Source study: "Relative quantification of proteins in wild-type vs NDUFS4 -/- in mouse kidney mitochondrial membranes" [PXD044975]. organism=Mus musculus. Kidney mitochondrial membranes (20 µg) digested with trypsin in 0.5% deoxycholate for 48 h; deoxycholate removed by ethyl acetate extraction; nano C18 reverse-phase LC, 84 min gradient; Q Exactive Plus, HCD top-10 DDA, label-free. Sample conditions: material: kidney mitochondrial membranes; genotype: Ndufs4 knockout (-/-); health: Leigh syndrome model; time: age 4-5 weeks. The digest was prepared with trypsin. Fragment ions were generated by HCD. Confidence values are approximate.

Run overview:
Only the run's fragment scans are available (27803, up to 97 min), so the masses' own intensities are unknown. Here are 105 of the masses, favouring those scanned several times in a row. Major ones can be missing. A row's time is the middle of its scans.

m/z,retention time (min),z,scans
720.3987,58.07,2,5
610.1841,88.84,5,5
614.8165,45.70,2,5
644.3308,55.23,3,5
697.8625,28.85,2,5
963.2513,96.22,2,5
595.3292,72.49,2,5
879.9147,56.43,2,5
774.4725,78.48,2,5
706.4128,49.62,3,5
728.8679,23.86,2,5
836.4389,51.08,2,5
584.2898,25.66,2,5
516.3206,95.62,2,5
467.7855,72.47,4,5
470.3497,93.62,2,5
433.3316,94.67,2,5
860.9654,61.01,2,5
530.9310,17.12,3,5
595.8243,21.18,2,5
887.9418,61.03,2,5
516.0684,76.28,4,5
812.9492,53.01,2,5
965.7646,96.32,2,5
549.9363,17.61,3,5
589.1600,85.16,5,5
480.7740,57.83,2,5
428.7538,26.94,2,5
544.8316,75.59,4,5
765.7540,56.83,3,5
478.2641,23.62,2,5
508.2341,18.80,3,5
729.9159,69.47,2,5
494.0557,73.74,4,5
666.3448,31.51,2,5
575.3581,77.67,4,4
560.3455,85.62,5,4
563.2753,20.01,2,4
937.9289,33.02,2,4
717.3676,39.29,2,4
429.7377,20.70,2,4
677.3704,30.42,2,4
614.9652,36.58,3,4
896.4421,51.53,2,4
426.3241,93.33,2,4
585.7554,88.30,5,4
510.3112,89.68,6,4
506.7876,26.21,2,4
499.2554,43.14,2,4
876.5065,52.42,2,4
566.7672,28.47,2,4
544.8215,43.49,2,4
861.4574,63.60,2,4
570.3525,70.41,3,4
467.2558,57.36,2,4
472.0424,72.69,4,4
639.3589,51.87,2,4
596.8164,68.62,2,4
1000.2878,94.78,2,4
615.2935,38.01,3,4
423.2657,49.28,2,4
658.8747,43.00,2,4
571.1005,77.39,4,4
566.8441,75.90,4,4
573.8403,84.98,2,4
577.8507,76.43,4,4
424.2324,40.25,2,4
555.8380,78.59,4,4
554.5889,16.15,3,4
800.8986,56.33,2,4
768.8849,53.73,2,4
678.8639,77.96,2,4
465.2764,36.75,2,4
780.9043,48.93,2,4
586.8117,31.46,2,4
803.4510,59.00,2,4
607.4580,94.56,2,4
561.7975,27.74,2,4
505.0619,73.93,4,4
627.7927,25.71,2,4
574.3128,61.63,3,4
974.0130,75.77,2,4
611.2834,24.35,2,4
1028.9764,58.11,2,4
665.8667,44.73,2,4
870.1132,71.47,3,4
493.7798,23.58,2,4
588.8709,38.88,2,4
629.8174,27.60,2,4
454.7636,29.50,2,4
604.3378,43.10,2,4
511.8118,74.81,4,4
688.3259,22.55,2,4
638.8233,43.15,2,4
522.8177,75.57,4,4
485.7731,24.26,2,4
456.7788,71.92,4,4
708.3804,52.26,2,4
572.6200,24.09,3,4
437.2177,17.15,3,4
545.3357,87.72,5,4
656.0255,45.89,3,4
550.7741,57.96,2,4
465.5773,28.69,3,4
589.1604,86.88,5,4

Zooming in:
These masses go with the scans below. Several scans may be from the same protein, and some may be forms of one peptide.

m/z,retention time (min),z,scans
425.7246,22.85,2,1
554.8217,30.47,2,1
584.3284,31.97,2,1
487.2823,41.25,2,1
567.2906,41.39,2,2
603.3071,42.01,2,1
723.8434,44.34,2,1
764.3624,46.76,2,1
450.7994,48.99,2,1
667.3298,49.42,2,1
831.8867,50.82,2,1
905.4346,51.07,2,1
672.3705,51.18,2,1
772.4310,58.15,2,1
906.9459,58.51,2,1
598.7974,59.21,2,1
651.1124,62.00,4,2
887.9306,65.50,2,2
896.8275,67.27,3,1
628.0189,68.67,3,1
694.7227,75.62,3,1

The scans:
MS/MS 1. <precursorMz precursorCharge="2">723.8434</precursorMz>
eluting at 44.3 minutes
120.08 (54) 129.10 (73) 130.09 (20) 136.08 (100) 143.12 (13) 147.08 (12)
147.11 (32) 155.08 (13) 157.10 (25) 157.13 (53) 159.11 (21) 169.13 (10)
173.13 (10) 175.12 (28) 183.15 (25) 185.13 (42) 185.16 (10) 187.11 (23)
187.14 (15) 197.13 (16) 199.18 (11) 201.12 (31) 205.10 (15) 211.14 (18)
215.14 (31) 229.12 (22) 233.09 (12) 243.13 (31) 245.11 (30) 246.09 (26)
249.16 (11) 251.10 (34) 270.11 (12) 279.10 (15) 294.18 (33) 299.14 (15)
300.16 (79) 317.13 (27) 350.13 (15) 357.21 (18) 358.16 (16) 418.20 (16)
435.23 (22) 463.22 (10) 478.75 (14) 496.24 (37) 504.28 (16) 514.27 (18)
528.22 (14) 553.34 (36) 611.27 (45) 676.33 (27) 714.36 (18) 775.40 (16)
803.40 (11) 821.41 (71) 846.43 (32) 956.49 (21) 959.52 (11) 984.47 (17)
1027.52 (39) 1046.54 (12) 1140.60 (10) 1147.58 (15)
Peak assignments: [(147.11, "y1 +K"), (294.18, "y2 +F"), (496.24, "y4 +SD"), (611.27, "y5 +N[+0.9840]"), (821.41, "y7 +PI"), (984.47, "y8 +Y"), (185.13, "b2 +LA"), (300.16, "b3 +D"), (463.22, "b4 +Y"), (129.10, "y1-H2O"), (130.09, "y1-NH3"), (803.40, "y7-H2O"), (157.13, "a2"), (435.23, "a4"), (350.13, "int ADY"), (120.08, "imm F"), (136.08, "imm Y")]
Ranking:
1) LADYYPIN[+0.9840]SDFK	almost certain, 99%
From: Electrogenic sodium bicarbonate cotransporter 1 (Slc4a4, O88343)

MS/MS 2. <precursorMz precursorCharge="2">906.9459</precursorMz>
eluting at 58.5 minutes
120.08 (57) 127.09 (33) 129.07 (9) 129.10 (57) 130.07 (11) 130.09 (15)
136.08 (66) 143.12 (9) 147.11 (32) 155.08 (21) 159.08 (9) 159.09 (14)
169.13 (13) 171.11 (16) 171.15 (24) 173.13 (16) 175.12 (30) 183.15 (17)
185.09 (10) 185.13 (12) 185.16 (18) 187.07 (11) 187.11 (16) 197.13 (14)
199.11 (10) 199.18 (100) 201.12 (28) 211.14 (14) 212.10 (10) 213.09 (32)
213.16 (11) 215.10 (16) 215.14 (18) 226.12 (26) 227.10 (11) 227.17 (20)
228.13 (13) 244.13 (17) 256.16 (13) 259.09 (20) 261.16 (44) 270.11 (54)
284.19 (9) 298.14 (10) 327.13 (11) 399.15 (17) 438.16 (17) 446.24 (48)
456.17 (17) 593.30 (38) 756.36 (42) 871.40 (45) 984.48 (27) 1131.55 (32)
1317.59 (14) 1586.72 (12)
Peak assignments: [(147.11, "y1 +K"), (261.16, "y2 +N"), (446.24, "y4 +GQ"), (593.30, "y5 +F"), (756.36, "y6 +Y"), (871.40, "y7 +D"), (984.48, "y8 +L"), (1131.55, "y9 +F"), (1317.59, "y11 +GE"), (1586.72, "y14 +GPD"), (227.17, "b2 +LI"), (284.19, "b3 +G"), (129.10, "y1-H2O"), (130.09, "y1-NH3"), (244.13, "y2-NH3"), (199.18, "a2"), (127.09, "int GP-CO"), (143.12, "int IG-CO"), (155.08, "int GP"), (159.08, "int GE-CO"), (171.11, "int IG"), (185.09, "int PD-CO"), (187.07, "int GE"), (213.09, "int PD"), (270.11, "int GPD"), (327.13, "int GPDG"), (399.15, "int PDGE"), (120.08, "imm F"), (136.08, "imm Y")]
Ranking:
1) LIGPDGEFLDYFGQNK	almost certain, 99%
From: Protein SCO1 homolog, mitochondrial (Sco1, Q5SUC9)

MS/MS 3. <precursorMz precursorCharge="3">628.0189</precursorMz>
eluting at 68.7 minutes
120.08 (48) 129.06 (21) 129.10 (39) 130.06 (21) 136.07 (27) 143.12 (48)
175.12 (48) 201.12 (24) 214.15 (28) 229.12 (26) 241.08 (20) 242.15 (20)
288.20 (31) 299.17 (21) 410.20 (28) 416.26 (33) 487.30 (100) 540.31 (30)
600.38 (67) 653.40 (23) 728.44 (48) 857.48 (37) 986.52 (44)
Peak assignments: [(175.12, "y1 +R"), (288.20, "y2 +L"), (416.26, "y3 +Q"), (487.30, "y4 +A"), (600.38, "y5 +L"), (728.44, "y6 +Q"), (857.48, "y7 +E"), (986.52, "y8 +E"), (242.15, "b2 +QI"), (540.31, "b5 +QGL"), (653.40, "b6 +I"), (410.20, "b4-NH3"), (214.15, "a2"), (201.12, "int VE-CO"), (229.12, "int VE"), (299.17, "int IQG")]
Ranking:
1) QIQGLIGSVEEQLAQLR	almost certain, 99%
From: Keratin, type I cytoskeletal 16 (KRT16, P08779, Homo sapiens) (or a close relative), a common contaminant

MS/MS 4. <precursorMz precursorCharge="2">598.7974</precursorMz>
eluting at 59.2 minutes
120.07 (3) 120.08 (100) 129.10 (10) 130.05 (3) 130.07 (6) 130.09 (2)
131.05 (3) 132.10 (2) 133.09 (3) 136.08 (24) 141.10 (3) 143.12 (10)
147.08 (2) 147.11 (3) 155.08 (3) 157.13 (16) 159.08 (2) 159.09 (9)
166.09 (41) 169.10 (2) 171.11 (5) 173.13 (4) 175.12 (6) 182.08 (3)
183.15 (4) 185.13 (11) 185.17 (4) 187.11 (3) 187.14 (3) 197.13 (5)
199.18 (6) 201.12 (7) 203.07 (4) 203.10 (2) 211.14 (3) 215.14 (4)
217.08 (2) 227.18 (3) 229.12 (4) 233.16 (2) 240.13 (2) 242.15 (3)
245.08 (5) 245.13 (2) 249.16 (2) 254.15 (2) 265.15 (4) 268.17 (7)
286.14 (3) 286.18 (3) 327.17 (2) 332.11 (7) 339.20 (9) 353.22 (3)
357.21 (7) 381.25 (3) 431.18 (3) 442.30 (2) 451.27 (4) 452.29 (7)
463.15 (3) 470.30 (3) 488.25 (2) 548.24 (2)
Peak assignments: [(166.09, "y1 +F"), (265.15, "y2 +V"), (185.13, "b2 +AI"), (357.21, "b4 +AT"), (470.30, "b5 +L"), (339.20, "b4-H2O"), (452.29, "b5-H2O"), (157.13, "a2"), (442.30, "a5"), (187.14, "int TL-CO"), (197.13, "int TL-H2O"), (201.12, "int EV-CO"), (203.07, "int SD"), (215.14, "int TL"), (217.08, "int DE-CO"), (229.12, "int EV"), (245.08, "int DE"), (245.13, "int LM"), (268.17, "int IAT-H2O"), (286.18, "int IAT"), (332.11, "int SDE"), (431.18, "int SDEV"), (463.15, "int MSDE"), (120.08, "imm F")]
Ranking:
1) AIATLMSDEVF	almost certain, 98%
From: Electrogenic sodium bicarbonate cotransporter 1 (Slc4a4, O88343)

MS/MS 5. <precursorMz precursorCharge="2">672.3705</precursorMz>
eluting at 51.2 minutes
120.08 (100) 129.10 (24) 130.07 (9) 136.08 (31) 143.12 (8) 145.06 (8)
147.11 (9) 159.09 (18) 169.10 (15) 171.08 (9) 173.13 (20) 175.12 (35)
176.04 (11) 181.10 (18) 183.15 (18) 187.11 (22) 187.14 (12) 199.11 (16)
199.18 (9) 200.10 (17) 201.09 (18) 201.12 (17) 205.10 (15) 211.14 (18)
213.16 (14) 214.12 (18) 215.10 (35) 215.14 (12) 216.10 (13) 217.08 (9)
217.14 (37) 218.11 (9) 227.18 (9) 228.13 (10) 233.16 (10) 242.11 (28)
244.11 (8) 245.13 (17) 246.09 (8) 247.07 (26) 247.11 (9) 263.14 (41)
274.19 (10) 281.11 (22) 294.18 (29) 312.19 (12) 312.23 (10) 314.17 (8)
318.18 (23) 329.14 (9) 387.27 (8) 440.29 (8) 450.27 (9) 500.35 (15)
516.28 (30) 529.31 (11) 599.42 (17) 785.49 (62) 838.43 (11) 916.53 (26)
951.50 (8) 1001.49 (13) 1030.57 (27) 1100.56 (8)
Peak assignments: [(175.12, "y1 +R"), (274.19, "y2 +V"), (387.27, "y3 +L"), (500.35, "y4 +L"), (599.42, "y5 +V"), (785.49, "y7 +GE"), (916.53, "y8 +M"), (1030.57, "y9 +N"), (215.10, "b2 +VD"), (314.17, "b3 +V"), (187.11, "a2"), (329.14, "int DVN")]
Ranking:
1) VDVNMGEVLLVR	almost certain, 99%
From: Dihydrolipoyllysine-residue acetyltransferase component of pyruvate dehydrogenase complex, mitochondrial (Dlat, Q8BMF4)

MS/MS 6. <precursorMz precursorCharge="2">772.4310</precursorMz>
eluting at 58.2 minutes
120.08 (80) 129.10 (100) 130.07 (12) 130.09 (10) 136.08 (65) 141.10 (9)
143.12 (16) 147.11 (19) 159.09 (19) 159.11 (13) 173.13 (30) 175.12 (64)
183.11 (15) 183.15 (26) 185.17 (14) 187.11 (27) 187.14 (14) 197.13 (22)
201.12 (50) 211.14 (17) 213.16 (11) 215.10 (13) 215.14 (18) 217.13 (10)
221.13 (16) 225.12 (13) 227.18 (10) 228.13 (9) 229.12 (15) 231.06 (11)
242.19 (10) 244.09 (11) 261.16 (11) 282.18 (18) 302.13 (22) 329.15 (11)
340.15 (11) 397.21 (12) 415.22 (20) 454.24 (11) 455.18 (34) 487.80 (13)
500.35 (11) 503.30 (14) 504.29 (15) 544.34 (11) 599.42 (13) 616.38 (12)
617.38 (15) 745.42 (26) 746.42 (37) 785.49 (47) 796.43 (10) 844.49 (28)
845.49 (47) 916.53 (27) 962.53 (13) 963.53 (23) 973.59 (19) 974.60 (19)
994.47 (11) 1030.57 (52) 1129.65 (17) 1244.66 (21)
Compared with scan 5, the neutral mass is about 200.12 Da heavier. Recurring here: scan 5's y1, y4, y5, y7, y8 and y9. Shifted by that mass: that scan's b2 to 415.22 (b4 here).
Peak assignments: [(175.12, "y1 +R"), (500.35, "y4 +LLV"), (599.42, "y5 +V"), (785.49, "y7 +GE"), (916.53, "y8 +M"), (1030.57, "y9 +N"), (1129.65, "y10 +V"), (1244.66, "y11 +D"), (201.12, "b2 +LS"), (415.22, "b4 +VD"), (183.11, "b2-H2O"), (282.18, "b3-H2O"), (397.21, "b4-H2O"), (173.13, "a2"), (302.13, "int SVD"), (329.15, "int DVN")]
Ranking:
1) LSVDVNMGEVLLVR	almost certain, 99%
From: Dihydrolipoyllysine-residue acetyltransferase component of pyruvate dehydrogenase complex, mitochondrial (Dlat, Q8BMF4)

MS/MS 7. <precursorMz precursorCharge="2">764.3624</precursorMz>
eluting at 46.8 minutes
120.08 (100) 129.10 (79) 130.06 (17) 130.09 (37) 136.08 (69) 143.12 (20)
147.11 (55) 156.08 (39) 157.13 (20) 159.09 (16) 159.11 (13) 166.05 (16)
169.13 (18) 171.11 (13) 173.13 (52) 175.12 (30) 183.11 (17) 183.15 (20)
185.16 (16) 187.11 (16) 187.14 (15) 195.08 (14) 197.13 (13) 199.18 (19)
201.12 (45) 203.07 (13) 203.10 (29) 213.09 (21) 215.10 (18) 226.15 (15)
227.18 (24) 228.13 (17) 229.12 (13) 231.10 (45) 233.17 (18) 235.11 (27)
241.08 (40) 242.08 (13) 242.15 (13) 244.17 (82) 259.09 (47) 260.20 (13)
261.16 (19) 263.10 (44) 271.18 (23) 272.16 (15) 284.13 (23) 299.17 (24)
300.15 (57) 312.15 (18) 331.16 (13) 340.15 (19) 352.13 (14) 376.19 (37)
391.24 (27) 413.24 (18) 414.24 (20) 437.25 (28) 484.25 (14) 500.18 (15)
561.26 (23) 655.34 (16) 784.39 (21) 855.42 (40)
Peak assignments: [(147.11, "y1 +K"), (244.17, "y2 +P"), (391.24, "y3 +F"), (655.34, "y5 +YT"), (784.39, "y6 +E"), (855.42, "y7 +A"), (259.09, "b2 +EE"), (129.10, "y1-H2O"), (130.09, "y1-NH3"), (226.15, "y2-H2O"), (241.08, "b2-H2O"), (340.15, "b3-H2O"), (231.10, "a2"), (272.16, "int SLA"), (120.08, "imm F"), (136.08, "imm Y")]
Ranking:
1) EEVDSLAEYTFPK	almost certain, 99%
From: Unconventional myosin-VIIb (Myo7b, Q99MZ6)

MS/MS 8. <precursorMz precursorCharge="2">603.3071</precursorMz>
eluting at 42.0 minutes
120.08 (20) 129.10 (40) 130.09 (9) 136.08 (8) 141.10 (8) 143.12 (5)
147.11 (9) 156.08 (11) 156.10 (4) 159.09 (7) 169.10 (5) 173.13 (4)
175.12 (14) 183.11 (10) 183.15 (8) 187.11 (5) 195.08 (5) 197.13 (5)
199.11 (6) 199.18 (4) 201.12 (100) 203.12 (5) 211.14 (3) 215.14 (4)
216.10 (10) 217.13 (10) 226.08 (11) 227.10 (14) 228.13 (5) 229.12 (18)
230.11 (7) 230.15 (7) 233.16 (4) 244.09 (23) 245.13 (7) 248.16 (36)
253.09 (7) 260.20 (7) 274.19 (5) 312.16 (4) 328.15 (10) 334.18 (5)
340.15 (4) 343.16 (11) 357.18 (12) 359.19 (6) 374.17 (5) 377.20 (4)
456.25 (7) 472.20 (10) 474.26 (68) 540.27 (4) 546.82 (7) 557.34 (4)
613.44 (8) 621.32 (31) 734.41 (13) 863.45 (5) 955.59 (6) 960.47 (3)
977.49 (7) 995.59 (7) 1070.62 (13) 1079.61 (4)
Peak assignments: [(147.11, "y1 +K"), (248.16, "y2 +T"), (377.20, "y3 +E"), (474.26, "y4 +P"), (621.32, "y5 +F"), (734.41, "y6 +I"), (863.45, "y7 +E"), (977.49, "y8 +N"), (229.12, "b2 +DL"), (343.16, "b3 +N"), (472.20, "b4 +E"), (129.10, "y1-H2O"), (130.09, "y1-NH3"), (230.15, "y2-H2O"), (359.19, "y3-H2O"), (456.25, "y4-H2O"), (960.47, "y8-NH3"), (201.12, "a2"), (199.11, "int PE-CO"), (216.10, "int NE-CO"), (217.13, "int FP-CO"), (226.08, "int NE-H2O"), (227.10, "int PE"), (228.13, "int LN"), (244.09, "int NE"), (245.13, "int FP"), (328.15, "int PET"), (357.18, "int LNE"), (374.17, "int FPE"), (120.08, "imm F")]
Ranking:
1) DLNEIFPETK	almost certain, 99%
From: ATP synthase peripheral stalk subunit d, mitochondrial (Atp5pd, Q9DCX2)

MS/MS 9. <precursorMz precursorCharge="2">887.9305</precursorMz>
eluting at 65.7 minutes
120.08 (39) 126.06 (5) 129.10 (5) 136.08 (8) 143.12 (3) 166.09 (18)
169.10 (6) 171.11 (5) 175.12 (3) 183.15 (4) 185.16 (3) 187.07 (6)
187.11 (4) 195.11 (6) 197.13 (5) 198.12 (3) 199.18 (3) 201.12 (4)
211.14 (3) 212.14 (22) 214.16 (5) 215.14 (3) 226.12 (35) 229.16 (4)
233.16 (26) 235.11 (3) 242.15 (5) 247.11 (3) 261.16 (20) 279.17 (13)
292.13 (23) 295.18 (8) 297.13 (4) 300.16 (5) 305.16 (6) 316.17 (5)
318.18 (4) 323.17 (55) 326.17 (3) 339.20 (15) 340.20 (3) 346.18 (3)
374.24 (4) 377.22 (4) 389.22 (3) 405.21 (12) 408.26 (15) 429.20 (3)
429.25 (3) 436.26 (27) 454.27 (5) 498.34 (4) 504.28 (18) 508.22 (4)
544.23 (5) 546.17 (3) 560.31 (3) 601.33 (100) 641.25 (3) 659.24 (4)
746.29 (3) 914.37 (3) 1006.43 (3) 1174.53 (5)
Peak assignments: [(166.09, "y1 +F"), (279.17, "y2 +L"), (504.28, "y4 +PQ"), (601.33, "y5 +P"), (261.16, "b2 +FI"), (374.24, "b3 +L"), (560.31, "b5 +GE"), (1006.43, "b9"), (1174.53, "b11 +PA"), (389.22, "y3-H2O"), (233.16, "a2"), (300.16, "int LGE"), (323.17, "int PPQ"), (339.20, "int PQL"), (429.20, "int LGEE"), (436.26, "int PPQL"), (120.08, "imm F")]
Ranking:
1) FILGEEDDSPAPPQLF	almost certain, 99%
From: Electrogenic sodium bicarbonate cotransporter 1 (Slc4a4, O88343)

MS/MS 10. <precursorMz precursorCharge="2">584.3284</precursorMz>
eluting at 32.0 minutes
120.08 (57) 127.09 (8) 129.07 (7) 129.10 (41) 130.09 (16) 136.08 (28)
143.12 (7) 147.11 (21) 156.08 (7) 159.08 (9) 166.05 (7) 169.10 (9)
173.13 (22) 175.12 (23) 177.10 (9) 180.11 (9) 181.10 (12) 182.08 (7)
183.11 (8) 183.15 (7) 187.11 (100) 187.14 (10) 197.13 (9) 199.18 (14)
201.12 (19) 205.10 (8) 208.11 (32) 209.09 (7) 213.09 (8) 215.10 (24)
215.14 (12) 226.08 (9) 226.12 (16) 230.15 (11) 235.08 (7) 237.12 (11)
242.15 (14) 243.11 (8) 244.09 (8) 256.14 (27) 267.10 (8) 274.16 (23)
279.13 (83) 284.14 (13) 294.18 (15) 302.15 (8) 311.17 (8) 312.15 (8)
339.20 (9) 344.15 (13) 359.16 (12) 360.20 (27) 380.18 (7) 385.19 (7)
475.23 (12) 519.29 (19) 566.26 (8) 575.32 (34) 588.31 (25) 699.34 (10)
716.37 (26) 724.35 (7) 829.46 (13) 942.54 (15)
Peak assignments: [(175.12, "y1 +R"), (360.20, "y3 +NA"), (475.23, "y4 +D"), (588.31, "y5 +I"), (716.37, "y6 +Q"), (829.46, "y7 +L"), (942.54, "y8 +I"), (226.12, "b2 +QP"), (339.20, "b3 +I"), (699.34, "y6-NH3"), (208.11, "b2-H2O"), (209.09, "b2-NH3"), (575.32, "precursor-H2O^2+")]
Ranking:
1) QPILQIDNAR	almost certain, 99%
From: Keratin, type I cytoskeletal 16 (KRT16, P08779, Homo sapiens) (or a close relative), a common contaminant

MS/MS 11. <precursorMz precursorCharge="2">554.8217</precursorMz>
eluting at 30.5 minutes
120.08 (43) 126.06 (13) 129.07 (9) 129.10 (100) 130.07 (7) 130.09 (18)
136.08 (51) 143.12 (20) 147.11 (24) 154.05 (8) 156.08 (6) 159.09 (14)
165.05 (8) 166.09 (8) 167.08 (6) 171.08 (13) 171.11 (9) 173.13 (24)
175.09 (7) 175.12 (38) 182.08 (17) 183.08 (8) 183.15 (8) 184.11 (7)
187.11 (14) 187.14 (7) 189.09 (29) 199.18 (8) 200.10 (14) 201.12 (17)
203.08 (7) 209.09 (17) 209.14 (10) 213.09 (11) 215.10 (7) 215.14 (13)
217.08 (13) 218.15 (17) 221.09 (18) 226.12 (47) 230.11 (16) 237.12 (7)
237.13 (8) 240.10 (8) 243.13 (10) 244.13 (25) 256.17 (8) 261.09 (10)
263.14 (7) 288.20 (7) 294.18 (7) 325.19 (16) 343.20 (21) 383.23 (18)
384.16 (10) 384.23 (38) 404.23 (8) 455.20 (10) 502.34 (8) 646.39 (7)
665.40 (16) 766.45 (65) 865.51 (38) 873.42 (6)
Peak assignments: [(175.12, "y1 +R"), (288.20, "y2 +L"), (502.34, "y4 +TL"), (665.40, "y5 +Y"), (766.45, "y6 +T"), (865.51, "y7 +V"), (244.13, "b2 +DK"), (343.20, "b3 +V"), (226.12, "b2-H2O"), (325.19, "b3-H2O"), (136.08, "imm Y")]
Ranking:
1) DKVTYTLLR	almost certain, 99%
From: Electrogenic sodium bicarbonate cotransporter 1 (Slc4a4, O88343)

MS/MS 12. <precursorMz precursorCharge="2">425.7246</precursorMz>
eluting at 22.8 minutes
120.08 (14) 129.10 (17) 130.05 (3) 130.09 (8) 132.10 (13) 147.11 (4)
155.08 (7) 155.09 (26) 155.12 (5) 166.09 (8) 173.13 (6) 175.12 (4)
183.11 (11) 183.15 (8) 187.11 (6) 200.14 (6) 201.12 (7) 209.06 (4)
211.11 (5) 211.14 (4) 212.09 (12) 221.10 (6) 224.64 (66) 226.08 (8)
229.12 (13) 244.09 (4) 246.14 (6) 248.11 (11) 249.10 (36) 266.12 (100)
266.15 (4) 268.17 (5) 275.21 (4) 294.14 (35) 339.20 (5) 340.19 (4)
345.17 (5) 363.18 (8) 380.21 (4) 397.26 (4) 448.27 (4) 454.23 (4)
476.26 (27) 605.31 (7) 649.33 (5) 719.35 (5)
Peak assignments: [(132.10, "y1 +L"), (246.14, "y2 +N"), (266.12, "b2 +HQ"), (363.18, "b3 +P"), (476.26, "b4 +I"), (605.31, "b5 +E"), (719.35, "b6 +N"), (229.12, "y2-NH3"), (248.11, "b2-H2O"), (249.10, "b2-NH3"), (345.17, "b3-H2O"), (448.27, "a4"), (183.15, "int PI-CO"), (211.14, "int PI"), (226.08, "int EN-H2O"), (244.09, "int EN"), (339.20, "int QPI"), (340.19, "int PIE"), (454.23, "int PIEN")]
Ranking:
1) HQPIENL	highly likely, 95%
From: ATP synthase peripheral stalk subunit d, mitochondrial (Atp5pd, Q9DCX2)

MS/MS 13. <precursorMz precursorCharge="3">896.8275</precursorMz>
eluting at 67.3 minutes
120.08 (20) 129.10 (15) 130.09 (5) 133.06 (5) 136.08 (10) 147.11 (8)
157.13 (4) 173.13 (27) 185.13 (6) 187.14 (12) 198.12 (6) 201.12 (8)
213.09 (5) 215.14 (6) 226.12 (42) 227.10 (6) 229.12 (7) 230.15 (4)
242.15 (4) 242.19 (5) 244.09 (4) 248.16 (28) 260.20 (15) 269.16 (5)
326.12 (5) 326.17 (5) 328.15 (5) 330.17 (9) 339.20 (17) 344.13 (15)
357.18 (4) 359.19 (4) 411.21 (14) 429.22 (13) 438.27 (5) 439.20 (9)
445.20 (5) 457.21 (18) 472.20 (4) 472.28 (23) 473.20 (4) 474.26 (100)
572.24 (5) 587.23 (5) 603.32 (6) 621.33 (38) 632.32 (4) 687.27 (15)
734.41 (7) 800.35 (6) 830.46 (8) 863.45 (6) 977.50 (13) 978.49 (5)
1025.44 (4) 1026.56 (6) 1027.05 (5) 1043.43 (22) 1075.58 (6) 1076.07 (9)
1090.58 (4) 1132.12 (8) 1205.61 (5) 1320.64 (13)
Peak assignments: [(147.11, "y1 +K"), (260.20, "y2 +L"), (472.28, "y4 +PD"), (1075.58, "y19^2+"), (1132.12, "y20^2+ +L"), (201.12, "b2 +SL"), (129.10, "y1-H2O"), (130.09, "y1-NH3"), (242.19, "y2-H2O"), (830.46, "y15-H2O^2+"), (173.13, "a2")]
Ranking:
1) SLPQLVEMIADHQIETGLLKPDLK	highly likely, 90%
From: Electrogenic sodium bicarbonate cotransporter 1 (Slc4a4, O88343)

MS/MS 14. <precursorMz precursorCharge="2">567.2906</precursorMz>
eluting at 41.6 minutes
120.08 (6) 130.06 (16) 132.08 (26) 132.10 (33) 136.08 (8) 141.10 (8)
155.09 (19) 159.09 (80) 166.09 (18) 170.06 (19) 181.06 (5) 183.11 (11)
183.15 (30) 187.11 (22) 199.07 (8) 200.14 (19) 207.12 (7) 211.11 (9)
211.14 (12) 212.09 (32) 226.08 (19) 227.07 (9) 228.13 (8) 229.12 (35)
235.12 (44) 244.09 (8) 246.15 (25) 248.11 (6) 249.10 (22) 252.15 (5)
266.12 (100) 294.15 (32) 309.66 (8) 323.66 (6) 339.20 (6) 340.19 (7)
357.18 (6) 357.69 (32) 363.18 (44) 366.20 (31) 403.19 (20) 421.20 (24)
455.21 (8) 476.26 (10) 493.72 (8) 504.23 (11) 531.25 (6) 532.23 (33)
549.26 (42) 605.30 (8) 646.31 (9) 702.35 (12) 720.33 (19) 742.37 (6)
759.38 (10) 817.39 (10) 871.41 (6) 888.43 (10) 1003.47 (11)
Relative to scan 12, the neutral mass is about 283.13 Da heavier. Recurring here: scan 12's y1 and y2. Moved by the same mass: that scan's b2 to 549.26 (b4 here), b3 to 646.31 (b5 here), b4 to 759.38 (b6 here), b5 to 888.43 (b7 here).
Peak assignments: [(132.10, "y1 +L"), (246.15, "y2 +N"), (421.20, "b3 +WPH"), (549.26, "b4 +Q"), (646.31, "b5 +P"), (323.66, "b5^2+"), (759.38, "b6 +I"), (888.43, "b7 +E"), (228.13, "y2-H2O"), (229.12, "y2-NH3"), (357.18, "y3-H2O"), (266.12, "b2-H2O"), (403.19, "b3-H2O"), (531.25, "b4-H2O"), (532.23, "b4-NH3"), (742.37, "b6-NH3"), (871.41, "b7-NH3"), (183.15, "int PI-CO"), (207.12, "int PH-CO"), (211.14, "int PI"), (226.08, "int EN-H2O"), (235.12, "int PH"), (244.09, "int EN"), (339.20, "int QPI"), (340.19, "int PIE"), (363.18, "int PHQ"), (476.26, "int HQPI"), (702.35, "int PHQPIE"), (159.09, "imm W")]
Ranking:
1) WPHQPIENL	almost certain, 99%
From: ATP synthase peripheral stalk subunit d, mitochondrial (Atp5pd, Q9DCX2)

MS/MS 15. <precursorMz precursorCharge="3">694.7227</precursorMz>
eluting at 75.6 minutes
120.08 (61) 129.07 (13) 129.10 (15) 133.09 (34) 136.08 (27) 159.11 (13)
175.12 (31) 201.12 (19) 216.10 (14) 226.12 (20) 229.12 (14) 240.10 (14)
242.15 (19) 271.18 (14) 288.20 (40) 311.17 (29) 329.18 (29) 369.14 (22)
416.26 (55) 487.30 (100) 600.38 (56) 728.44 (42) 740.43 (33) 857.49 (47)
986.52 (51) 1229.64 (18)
Compared with scan 3, the neutral mass is about 200.11 Da heavier. The peaks in common include scan 3's y1, y2, y3, y4, y5, y6, y7 and y8. Shifted by that mass: that scan's b5 to 740.43 (b7 here).
Peak assignments: [(175.12, "y1 +R"), (288.20, "y2 +L"), (416.26, "y3 +Q"), (487.30, "y4 +A"), (600.38, "y5 +L"), (728.44, "y6 +Q"), (857.49, "y7 +E"), (986.52, "y8 +E"), (1229.64, "y11 +GSV"), (201.12, "b2 +LS"), (329.18, "b3 +Q"), (740.43, "b7"), (271.18, "y2-NH3"), (311.17, "b3-H2O"), (216.10, "int SQ"), (229.12, "int VE"), (242.15, "int QI")]
Ranking:
1) LSQIQGLIGSVEEQLAQLR	almost certain, 99%
From: Keratin, type I cytoskeletal 16 (KRT16, P08779, Homo sapiens) (or a close relative), a common contaminant

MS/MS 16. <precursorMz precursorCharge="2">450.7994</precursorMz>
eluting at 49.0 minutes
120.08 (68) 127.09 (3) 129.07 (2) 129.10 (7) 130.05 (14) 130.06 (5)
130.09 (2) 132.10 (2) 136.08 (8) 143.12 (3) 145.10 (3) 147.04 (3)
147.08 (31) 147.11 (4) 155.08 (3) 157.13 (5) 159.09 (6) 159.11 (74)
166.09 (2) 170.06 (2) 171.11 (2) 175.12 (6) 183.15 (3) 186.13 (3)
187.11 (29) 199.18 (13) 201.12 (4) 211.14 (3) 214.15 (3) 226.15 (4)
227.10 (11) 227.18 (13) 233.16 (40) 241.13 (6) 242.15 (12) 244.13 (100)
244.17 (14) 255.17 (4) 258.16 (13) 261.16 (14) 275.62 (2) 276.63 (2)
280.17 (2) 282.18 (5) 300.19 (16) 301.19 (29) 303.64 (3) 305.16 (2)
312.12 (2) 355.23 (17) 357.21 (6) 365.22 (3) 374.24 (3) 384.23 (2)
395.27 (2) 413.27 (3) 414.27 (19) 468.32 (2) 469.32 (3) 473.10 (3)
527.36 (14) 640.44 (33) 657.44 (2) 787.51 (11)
Peak assignments: [(147.11, "y1 +K"), (244.17, "y2 +P"), (301.19, "y3 +G"), (414.27, "y4 +L"), (527.36, "y5 +L"), (640.44, "y6 +I"), (787.51, "y7 +F"), (261.16, "b2 +LF"), (374.24, "b3 +I"), (129.10, "y1-H2O"), (130.09, "y1-NH3"), (226.15, "y2-H2O"), (469.32, "b4-H2O"), (233.16, "a2"), (120.08, "imm F")]
Ranking:
1) LFILLGPK	almost certain, 99%
From: Electrogenic sodium bicarbonate cotransporter 1 (Slc4a4, O88343)

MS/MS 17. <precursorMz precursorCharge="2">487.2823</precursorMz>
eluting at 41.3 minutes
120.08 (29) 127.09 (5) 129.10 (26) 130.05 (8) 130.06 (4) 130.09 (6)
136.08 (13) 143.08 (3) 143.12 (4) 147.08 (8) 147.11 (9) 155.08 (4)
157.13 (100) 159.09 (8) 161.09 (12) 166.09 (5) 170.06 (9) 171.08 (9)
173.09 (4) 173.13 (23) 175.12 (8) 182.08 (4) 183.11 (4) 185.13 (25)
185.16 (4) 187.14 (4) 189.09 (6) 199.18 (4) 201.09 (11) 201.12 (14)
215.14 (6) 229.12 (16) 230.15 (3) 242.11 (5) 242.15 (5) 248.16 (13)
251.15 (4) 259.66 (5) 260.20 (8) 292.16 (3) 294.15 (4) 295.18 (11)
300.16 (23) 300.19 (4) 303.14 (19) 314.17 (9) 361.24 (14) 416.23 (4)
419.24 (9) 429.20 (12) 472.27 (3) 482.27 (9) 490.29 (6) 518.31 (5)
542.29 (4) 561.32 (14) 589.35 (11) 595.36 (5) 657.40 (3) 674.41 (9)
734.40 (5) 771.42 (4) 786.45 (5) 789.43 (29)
Peak assignments: [(147.11, "y1 +K"), (248.16, "y2 +T"), (361.24, "y3 +L"), (490.29, "y4 +E"), (561.32, "y5 +A"), (674.41, "y6 +L"), (789.43, "y7 +D"), (185.13, "b2 +AL"), (300.16, "b3 +D"), (129.10, "y1-H2O"), (130.09, "y1-NH3"), (230.15, "y2-H2O"), (472.27, "y4-H2O"), (771.42, "y7-H2O"), (157.13, "a2"), (314.17, "int LAE"), (429.20, "int DLAE")]
Ranking:
1) ALDLAELTK	almost certain, 99%
From: FUN14 domain-containing protein 2 (Fundc2, Q9D6K8)

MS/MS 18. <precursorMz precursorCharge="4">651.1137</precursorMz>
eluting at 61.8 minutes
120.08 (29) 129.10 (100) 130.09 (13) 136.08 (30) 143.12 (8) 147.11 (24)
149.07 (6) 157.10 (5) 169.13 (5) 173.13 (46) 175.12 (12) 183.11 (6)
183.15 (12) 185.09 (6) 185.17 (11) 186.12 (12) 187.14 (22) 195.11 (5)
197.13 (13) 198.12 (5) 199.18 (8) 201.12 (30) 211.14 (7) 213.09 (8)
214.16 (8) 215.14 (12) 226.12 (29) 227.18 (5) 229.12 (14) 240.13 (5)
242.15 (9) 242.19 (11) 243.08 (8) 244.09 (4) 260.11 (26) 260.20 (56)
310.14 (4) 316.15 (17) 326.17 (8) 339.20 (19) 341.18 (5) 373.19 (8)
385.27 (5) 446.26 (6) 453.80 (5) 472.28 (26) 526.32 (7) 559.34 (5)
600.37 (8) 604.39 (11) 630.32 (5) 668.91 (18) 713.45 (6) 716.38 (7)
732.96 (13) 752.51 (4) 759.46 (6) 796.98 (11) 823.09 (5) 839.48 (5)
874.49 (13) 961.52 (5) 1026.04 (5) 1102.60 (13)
Relative to scan 13, the neutral mass is about 87.03 Da lighter. Recurring here: scan 13's y1, y2 and y4.
Peak assignments: [(147.11, "y1 +K"), (260.20, "y2 +L"), (472.28, "y4 +PD"), (600.37, "y5 +K"), (713.45, "y6 +L"), (961.52, "y17^2+"), (1026.04, "y18^2+ +E"), (211.14, "b2 +LP"), (339.20, "b3 +Q"), (129.10, "y1-H2O"), (130.09, "y1-NH3"), (242.19, "y2-H2O"), (183.15, "a2"), (326.17, "int PDL"), (341.18, "int KPD")]
Ranking:
1) LPQLVEMIADHQIETGLLKPDLK	highly likely, 90%
From: Electrogenic sodium bicarbonate cotransporter 1 (Slc4a4, O88343)

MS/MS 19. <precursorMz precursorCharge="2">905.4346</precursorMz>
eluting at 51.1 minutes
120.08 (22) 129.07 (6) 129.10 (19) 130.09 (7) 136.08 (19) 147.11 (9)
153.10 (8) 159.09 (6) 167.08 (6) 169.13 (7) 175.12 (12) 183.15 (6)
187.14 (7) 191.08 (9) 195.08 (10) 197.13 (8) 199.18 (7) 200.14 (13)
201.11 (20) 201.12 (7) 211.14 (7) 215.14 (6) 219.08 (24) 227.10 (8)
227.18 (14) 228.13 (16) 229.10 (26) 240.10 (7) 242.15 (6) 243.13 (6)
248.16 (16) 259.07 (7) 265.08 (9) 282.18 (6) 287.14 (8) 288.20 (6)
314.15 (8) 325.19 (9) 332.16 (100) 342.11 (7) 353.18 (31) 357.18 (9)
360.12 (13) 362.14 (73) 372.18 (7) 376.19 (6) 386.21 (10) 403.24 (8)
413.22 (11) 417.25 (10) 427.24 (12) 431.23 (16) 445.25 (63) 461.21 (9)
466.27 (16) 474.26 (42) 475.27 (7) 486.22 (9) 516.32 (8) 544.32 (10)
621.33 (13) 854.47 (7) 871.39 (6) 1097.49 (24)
Relative to scan 8, this peptide measures about 604.26 Da heavier. The peaks in common include that scan's y1, y2, y4 and y5.
Peak assignments: [(147.11, "y1 +K"), (248.16, "y2 +T"), (474.26, "y4 +PE"), (621.33, "y5 +F"), (129.10, "y1-H2O"), (130.09, "y1-NH3"), (259.07, "b2-NH3"), (360.12, "b3-NH3"), (120.08, "imm F")]
Ranking:
1) QM[+15.9949]TIDDLNEIFPETK	more likely than not, 75%
2) something unlisted	less likely, 25%
From: ATP synthase peripheral stalk subunit d, mitochondrial (Atp5pd, Q9DCX2), if the peptide is right

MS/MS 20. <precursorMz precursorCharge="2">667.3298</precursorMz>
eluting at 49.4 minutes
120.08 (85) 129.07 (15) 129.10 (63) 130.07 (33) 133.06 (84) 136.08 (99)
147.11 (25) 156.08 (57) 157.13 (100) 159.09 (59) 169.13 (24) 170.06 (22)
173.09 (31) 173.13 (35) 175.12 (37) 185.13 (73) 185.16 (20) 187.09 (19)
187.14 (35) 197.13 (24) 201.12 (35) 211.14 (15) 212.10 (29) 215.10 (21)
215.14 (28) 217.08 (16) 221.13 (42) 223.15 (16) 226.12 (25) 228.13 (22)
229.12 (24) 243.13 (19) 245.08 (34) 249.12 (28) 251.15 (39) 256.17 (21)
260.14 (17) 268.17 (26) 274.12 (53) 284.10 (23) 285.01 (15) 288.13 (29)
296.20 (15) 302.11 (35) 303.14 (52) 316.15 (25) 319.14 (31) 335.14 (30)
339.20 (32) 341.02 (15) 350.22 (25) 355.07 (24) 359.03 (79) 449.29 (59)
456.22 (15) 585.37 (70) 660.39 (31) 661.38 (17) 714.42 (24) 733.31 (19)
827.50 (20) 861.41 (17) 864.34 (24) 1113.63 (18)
Peak assignments: [(156.08, "y1 +H"), (303.14, "y2 +F"), (733.31, "y6"), (185.13, "b2 +AI"), (256.17, "b3 +A"), (339.20, "b4-H2O"), (157.13, "a2"), (120.08, "imm F")]
Ranking:
1) AIATLMSDEVFH	more likely than not, 75%
2) something unlisted	less likely, 25%
From: Electrogenic sodium bicarbonate cotransporter 1 (Slc4a4, O88343), if the peptide is right

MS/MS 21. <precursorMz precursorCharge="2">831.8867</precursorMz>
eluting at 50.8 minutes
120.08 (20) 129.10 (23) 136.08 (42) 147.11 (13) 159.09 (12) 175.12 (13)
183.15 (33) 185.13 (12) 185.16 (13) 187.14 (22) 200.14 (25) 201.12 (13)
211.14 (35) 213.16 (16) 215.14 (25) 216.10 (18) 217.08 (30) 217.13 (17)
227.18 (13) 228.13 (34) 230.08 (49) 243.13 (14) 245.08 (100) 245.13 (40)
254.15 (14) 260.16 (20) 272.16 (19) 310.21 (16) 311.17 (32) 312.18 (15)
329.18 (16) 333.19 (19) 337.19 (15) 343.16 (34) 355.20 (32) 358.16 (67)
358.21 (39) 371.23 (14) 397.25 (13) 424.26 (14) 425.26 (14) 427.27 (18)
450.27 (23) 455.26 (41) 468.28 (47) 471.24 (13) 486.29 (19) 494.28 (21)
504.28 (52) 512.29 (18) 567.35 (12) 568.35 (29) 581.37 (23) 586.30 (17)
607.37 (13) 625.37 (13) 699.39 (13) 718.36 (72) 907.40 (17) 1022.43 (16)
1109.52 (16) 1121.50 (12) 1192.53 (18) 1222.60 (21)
Peak assignments: [(147.11, "y1 +K"), (333.19, "y2 +W"), (907.40, "y7"), (1022.43, "y8 +D"), (1121.50, "y9 +V"), (1192.53, "y10 +A"), (245.08, "b2 +DE"), (358.16, "b3 +L"), (471.24, "b4 +L"), (129.10, "y1-H2O"), (217.08, "a2"), (343.16, "int AVDG"), (159.09, "imm W")]
Ranking:
1) DELLAVDGQEMEWK	almost certain, 99%
From: Electrogenic sodium bicarbonate cotransporter 1 (Slc4a4, O88343)

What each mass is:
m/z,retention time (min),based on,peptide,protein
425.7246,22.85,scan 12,HQPIENL,Atp5pd
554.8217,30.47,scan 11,DKVTYTLLR,Slc4a4
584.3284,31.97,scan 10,QPILQIDNAR,"KRT16 of Homo sapiens (or a close relative), a contaminant"
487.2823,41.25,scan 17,ALDLAELTK,Fundc2
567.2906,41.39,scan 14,WPHQPIENL,Atp5pd
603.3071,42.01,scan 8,DLNEIFPETK,Atp5pd
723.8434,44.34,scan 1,LADYYPIN[+0.9840]SDFK,Slc4a4
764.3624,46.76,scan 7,EEVDSLAEYTFPK,Myo7b
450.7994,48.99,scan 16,LFILLGPK,Slc4a4
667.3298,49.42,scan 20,AIATLMSDEVFH (uncertain),"Slc4a4, if the peptide is right"
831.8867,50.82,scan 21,DELLAVDGQEMEWK,Slc4a4
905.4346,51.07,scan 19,QM[+15.9949]TIDDLNEIFPETK (uncertain),"Atp5pd, if the peptide is right"
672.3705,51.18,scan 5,VDVNMGEVLLVR,Dlat
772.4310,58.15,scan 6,LSVDVNMGEVLLVR,Dlat
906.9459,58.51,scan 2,LIGPDGEFLDYFGQNK,Sco1
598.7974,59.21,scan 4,AIATLMSDEVF,Slc4a4
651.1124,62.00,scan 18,LPQLVEMIADHQIETGLLKPDLK,Slc4a4
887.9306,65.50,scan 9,FILGEEDDSPAPPQLF,Slc4a4
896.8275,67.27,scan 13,SLPQLVEMIADHQIETGLLKPDLK,Slc4a4
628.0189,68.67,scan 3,QIQGLIGSVEEQLAQLR,"KRT16 of Homo sapiens (or a close relative), a contaminant"
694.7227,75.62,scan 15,LSQIQGLIGSVEEQLAQLR,"KRT16 of Homo sapiens (or a close relative), a contaminant"

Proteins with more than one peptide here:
- Scans 1, 4, 9, 11, 13, 16, 18 and 21: 8 peptides of Electrogenic sodium bicarbonate cotransporter 1 (Slc4a4, O88343). These scans cover residues 94-109, 113-126, 178-210, 324-331, 343-353 and 607-618 of its 1079 residues. Scan 20 may belong here too.
- Scans 3, 10 and 15: 3 peptides of Keratin, type I cytoskeletal 16 (KRT16, P08779, Homo sapiens), a common contaminant. These scans cover residues 187-196 and 372-390 of its 473 residues.
- Scans 5 and 6: 2 peptides of Dihydrolipoyllysine-residue acetyltransferase component of pyruvate dehydrogenase complex, mitochondrial (Dlat, Q8BMF4). These scans cover residues 443-456 of its 642 residues.
- Scans 8, 12 and 14: 3 peptides of ATP synthase peripheral stalk subunit d, mitochondrial (Atp5pd, Q9DCX2). These scans cover residues 135-144 and 153-161 of its 161 residues. Scan 19 may belong here too.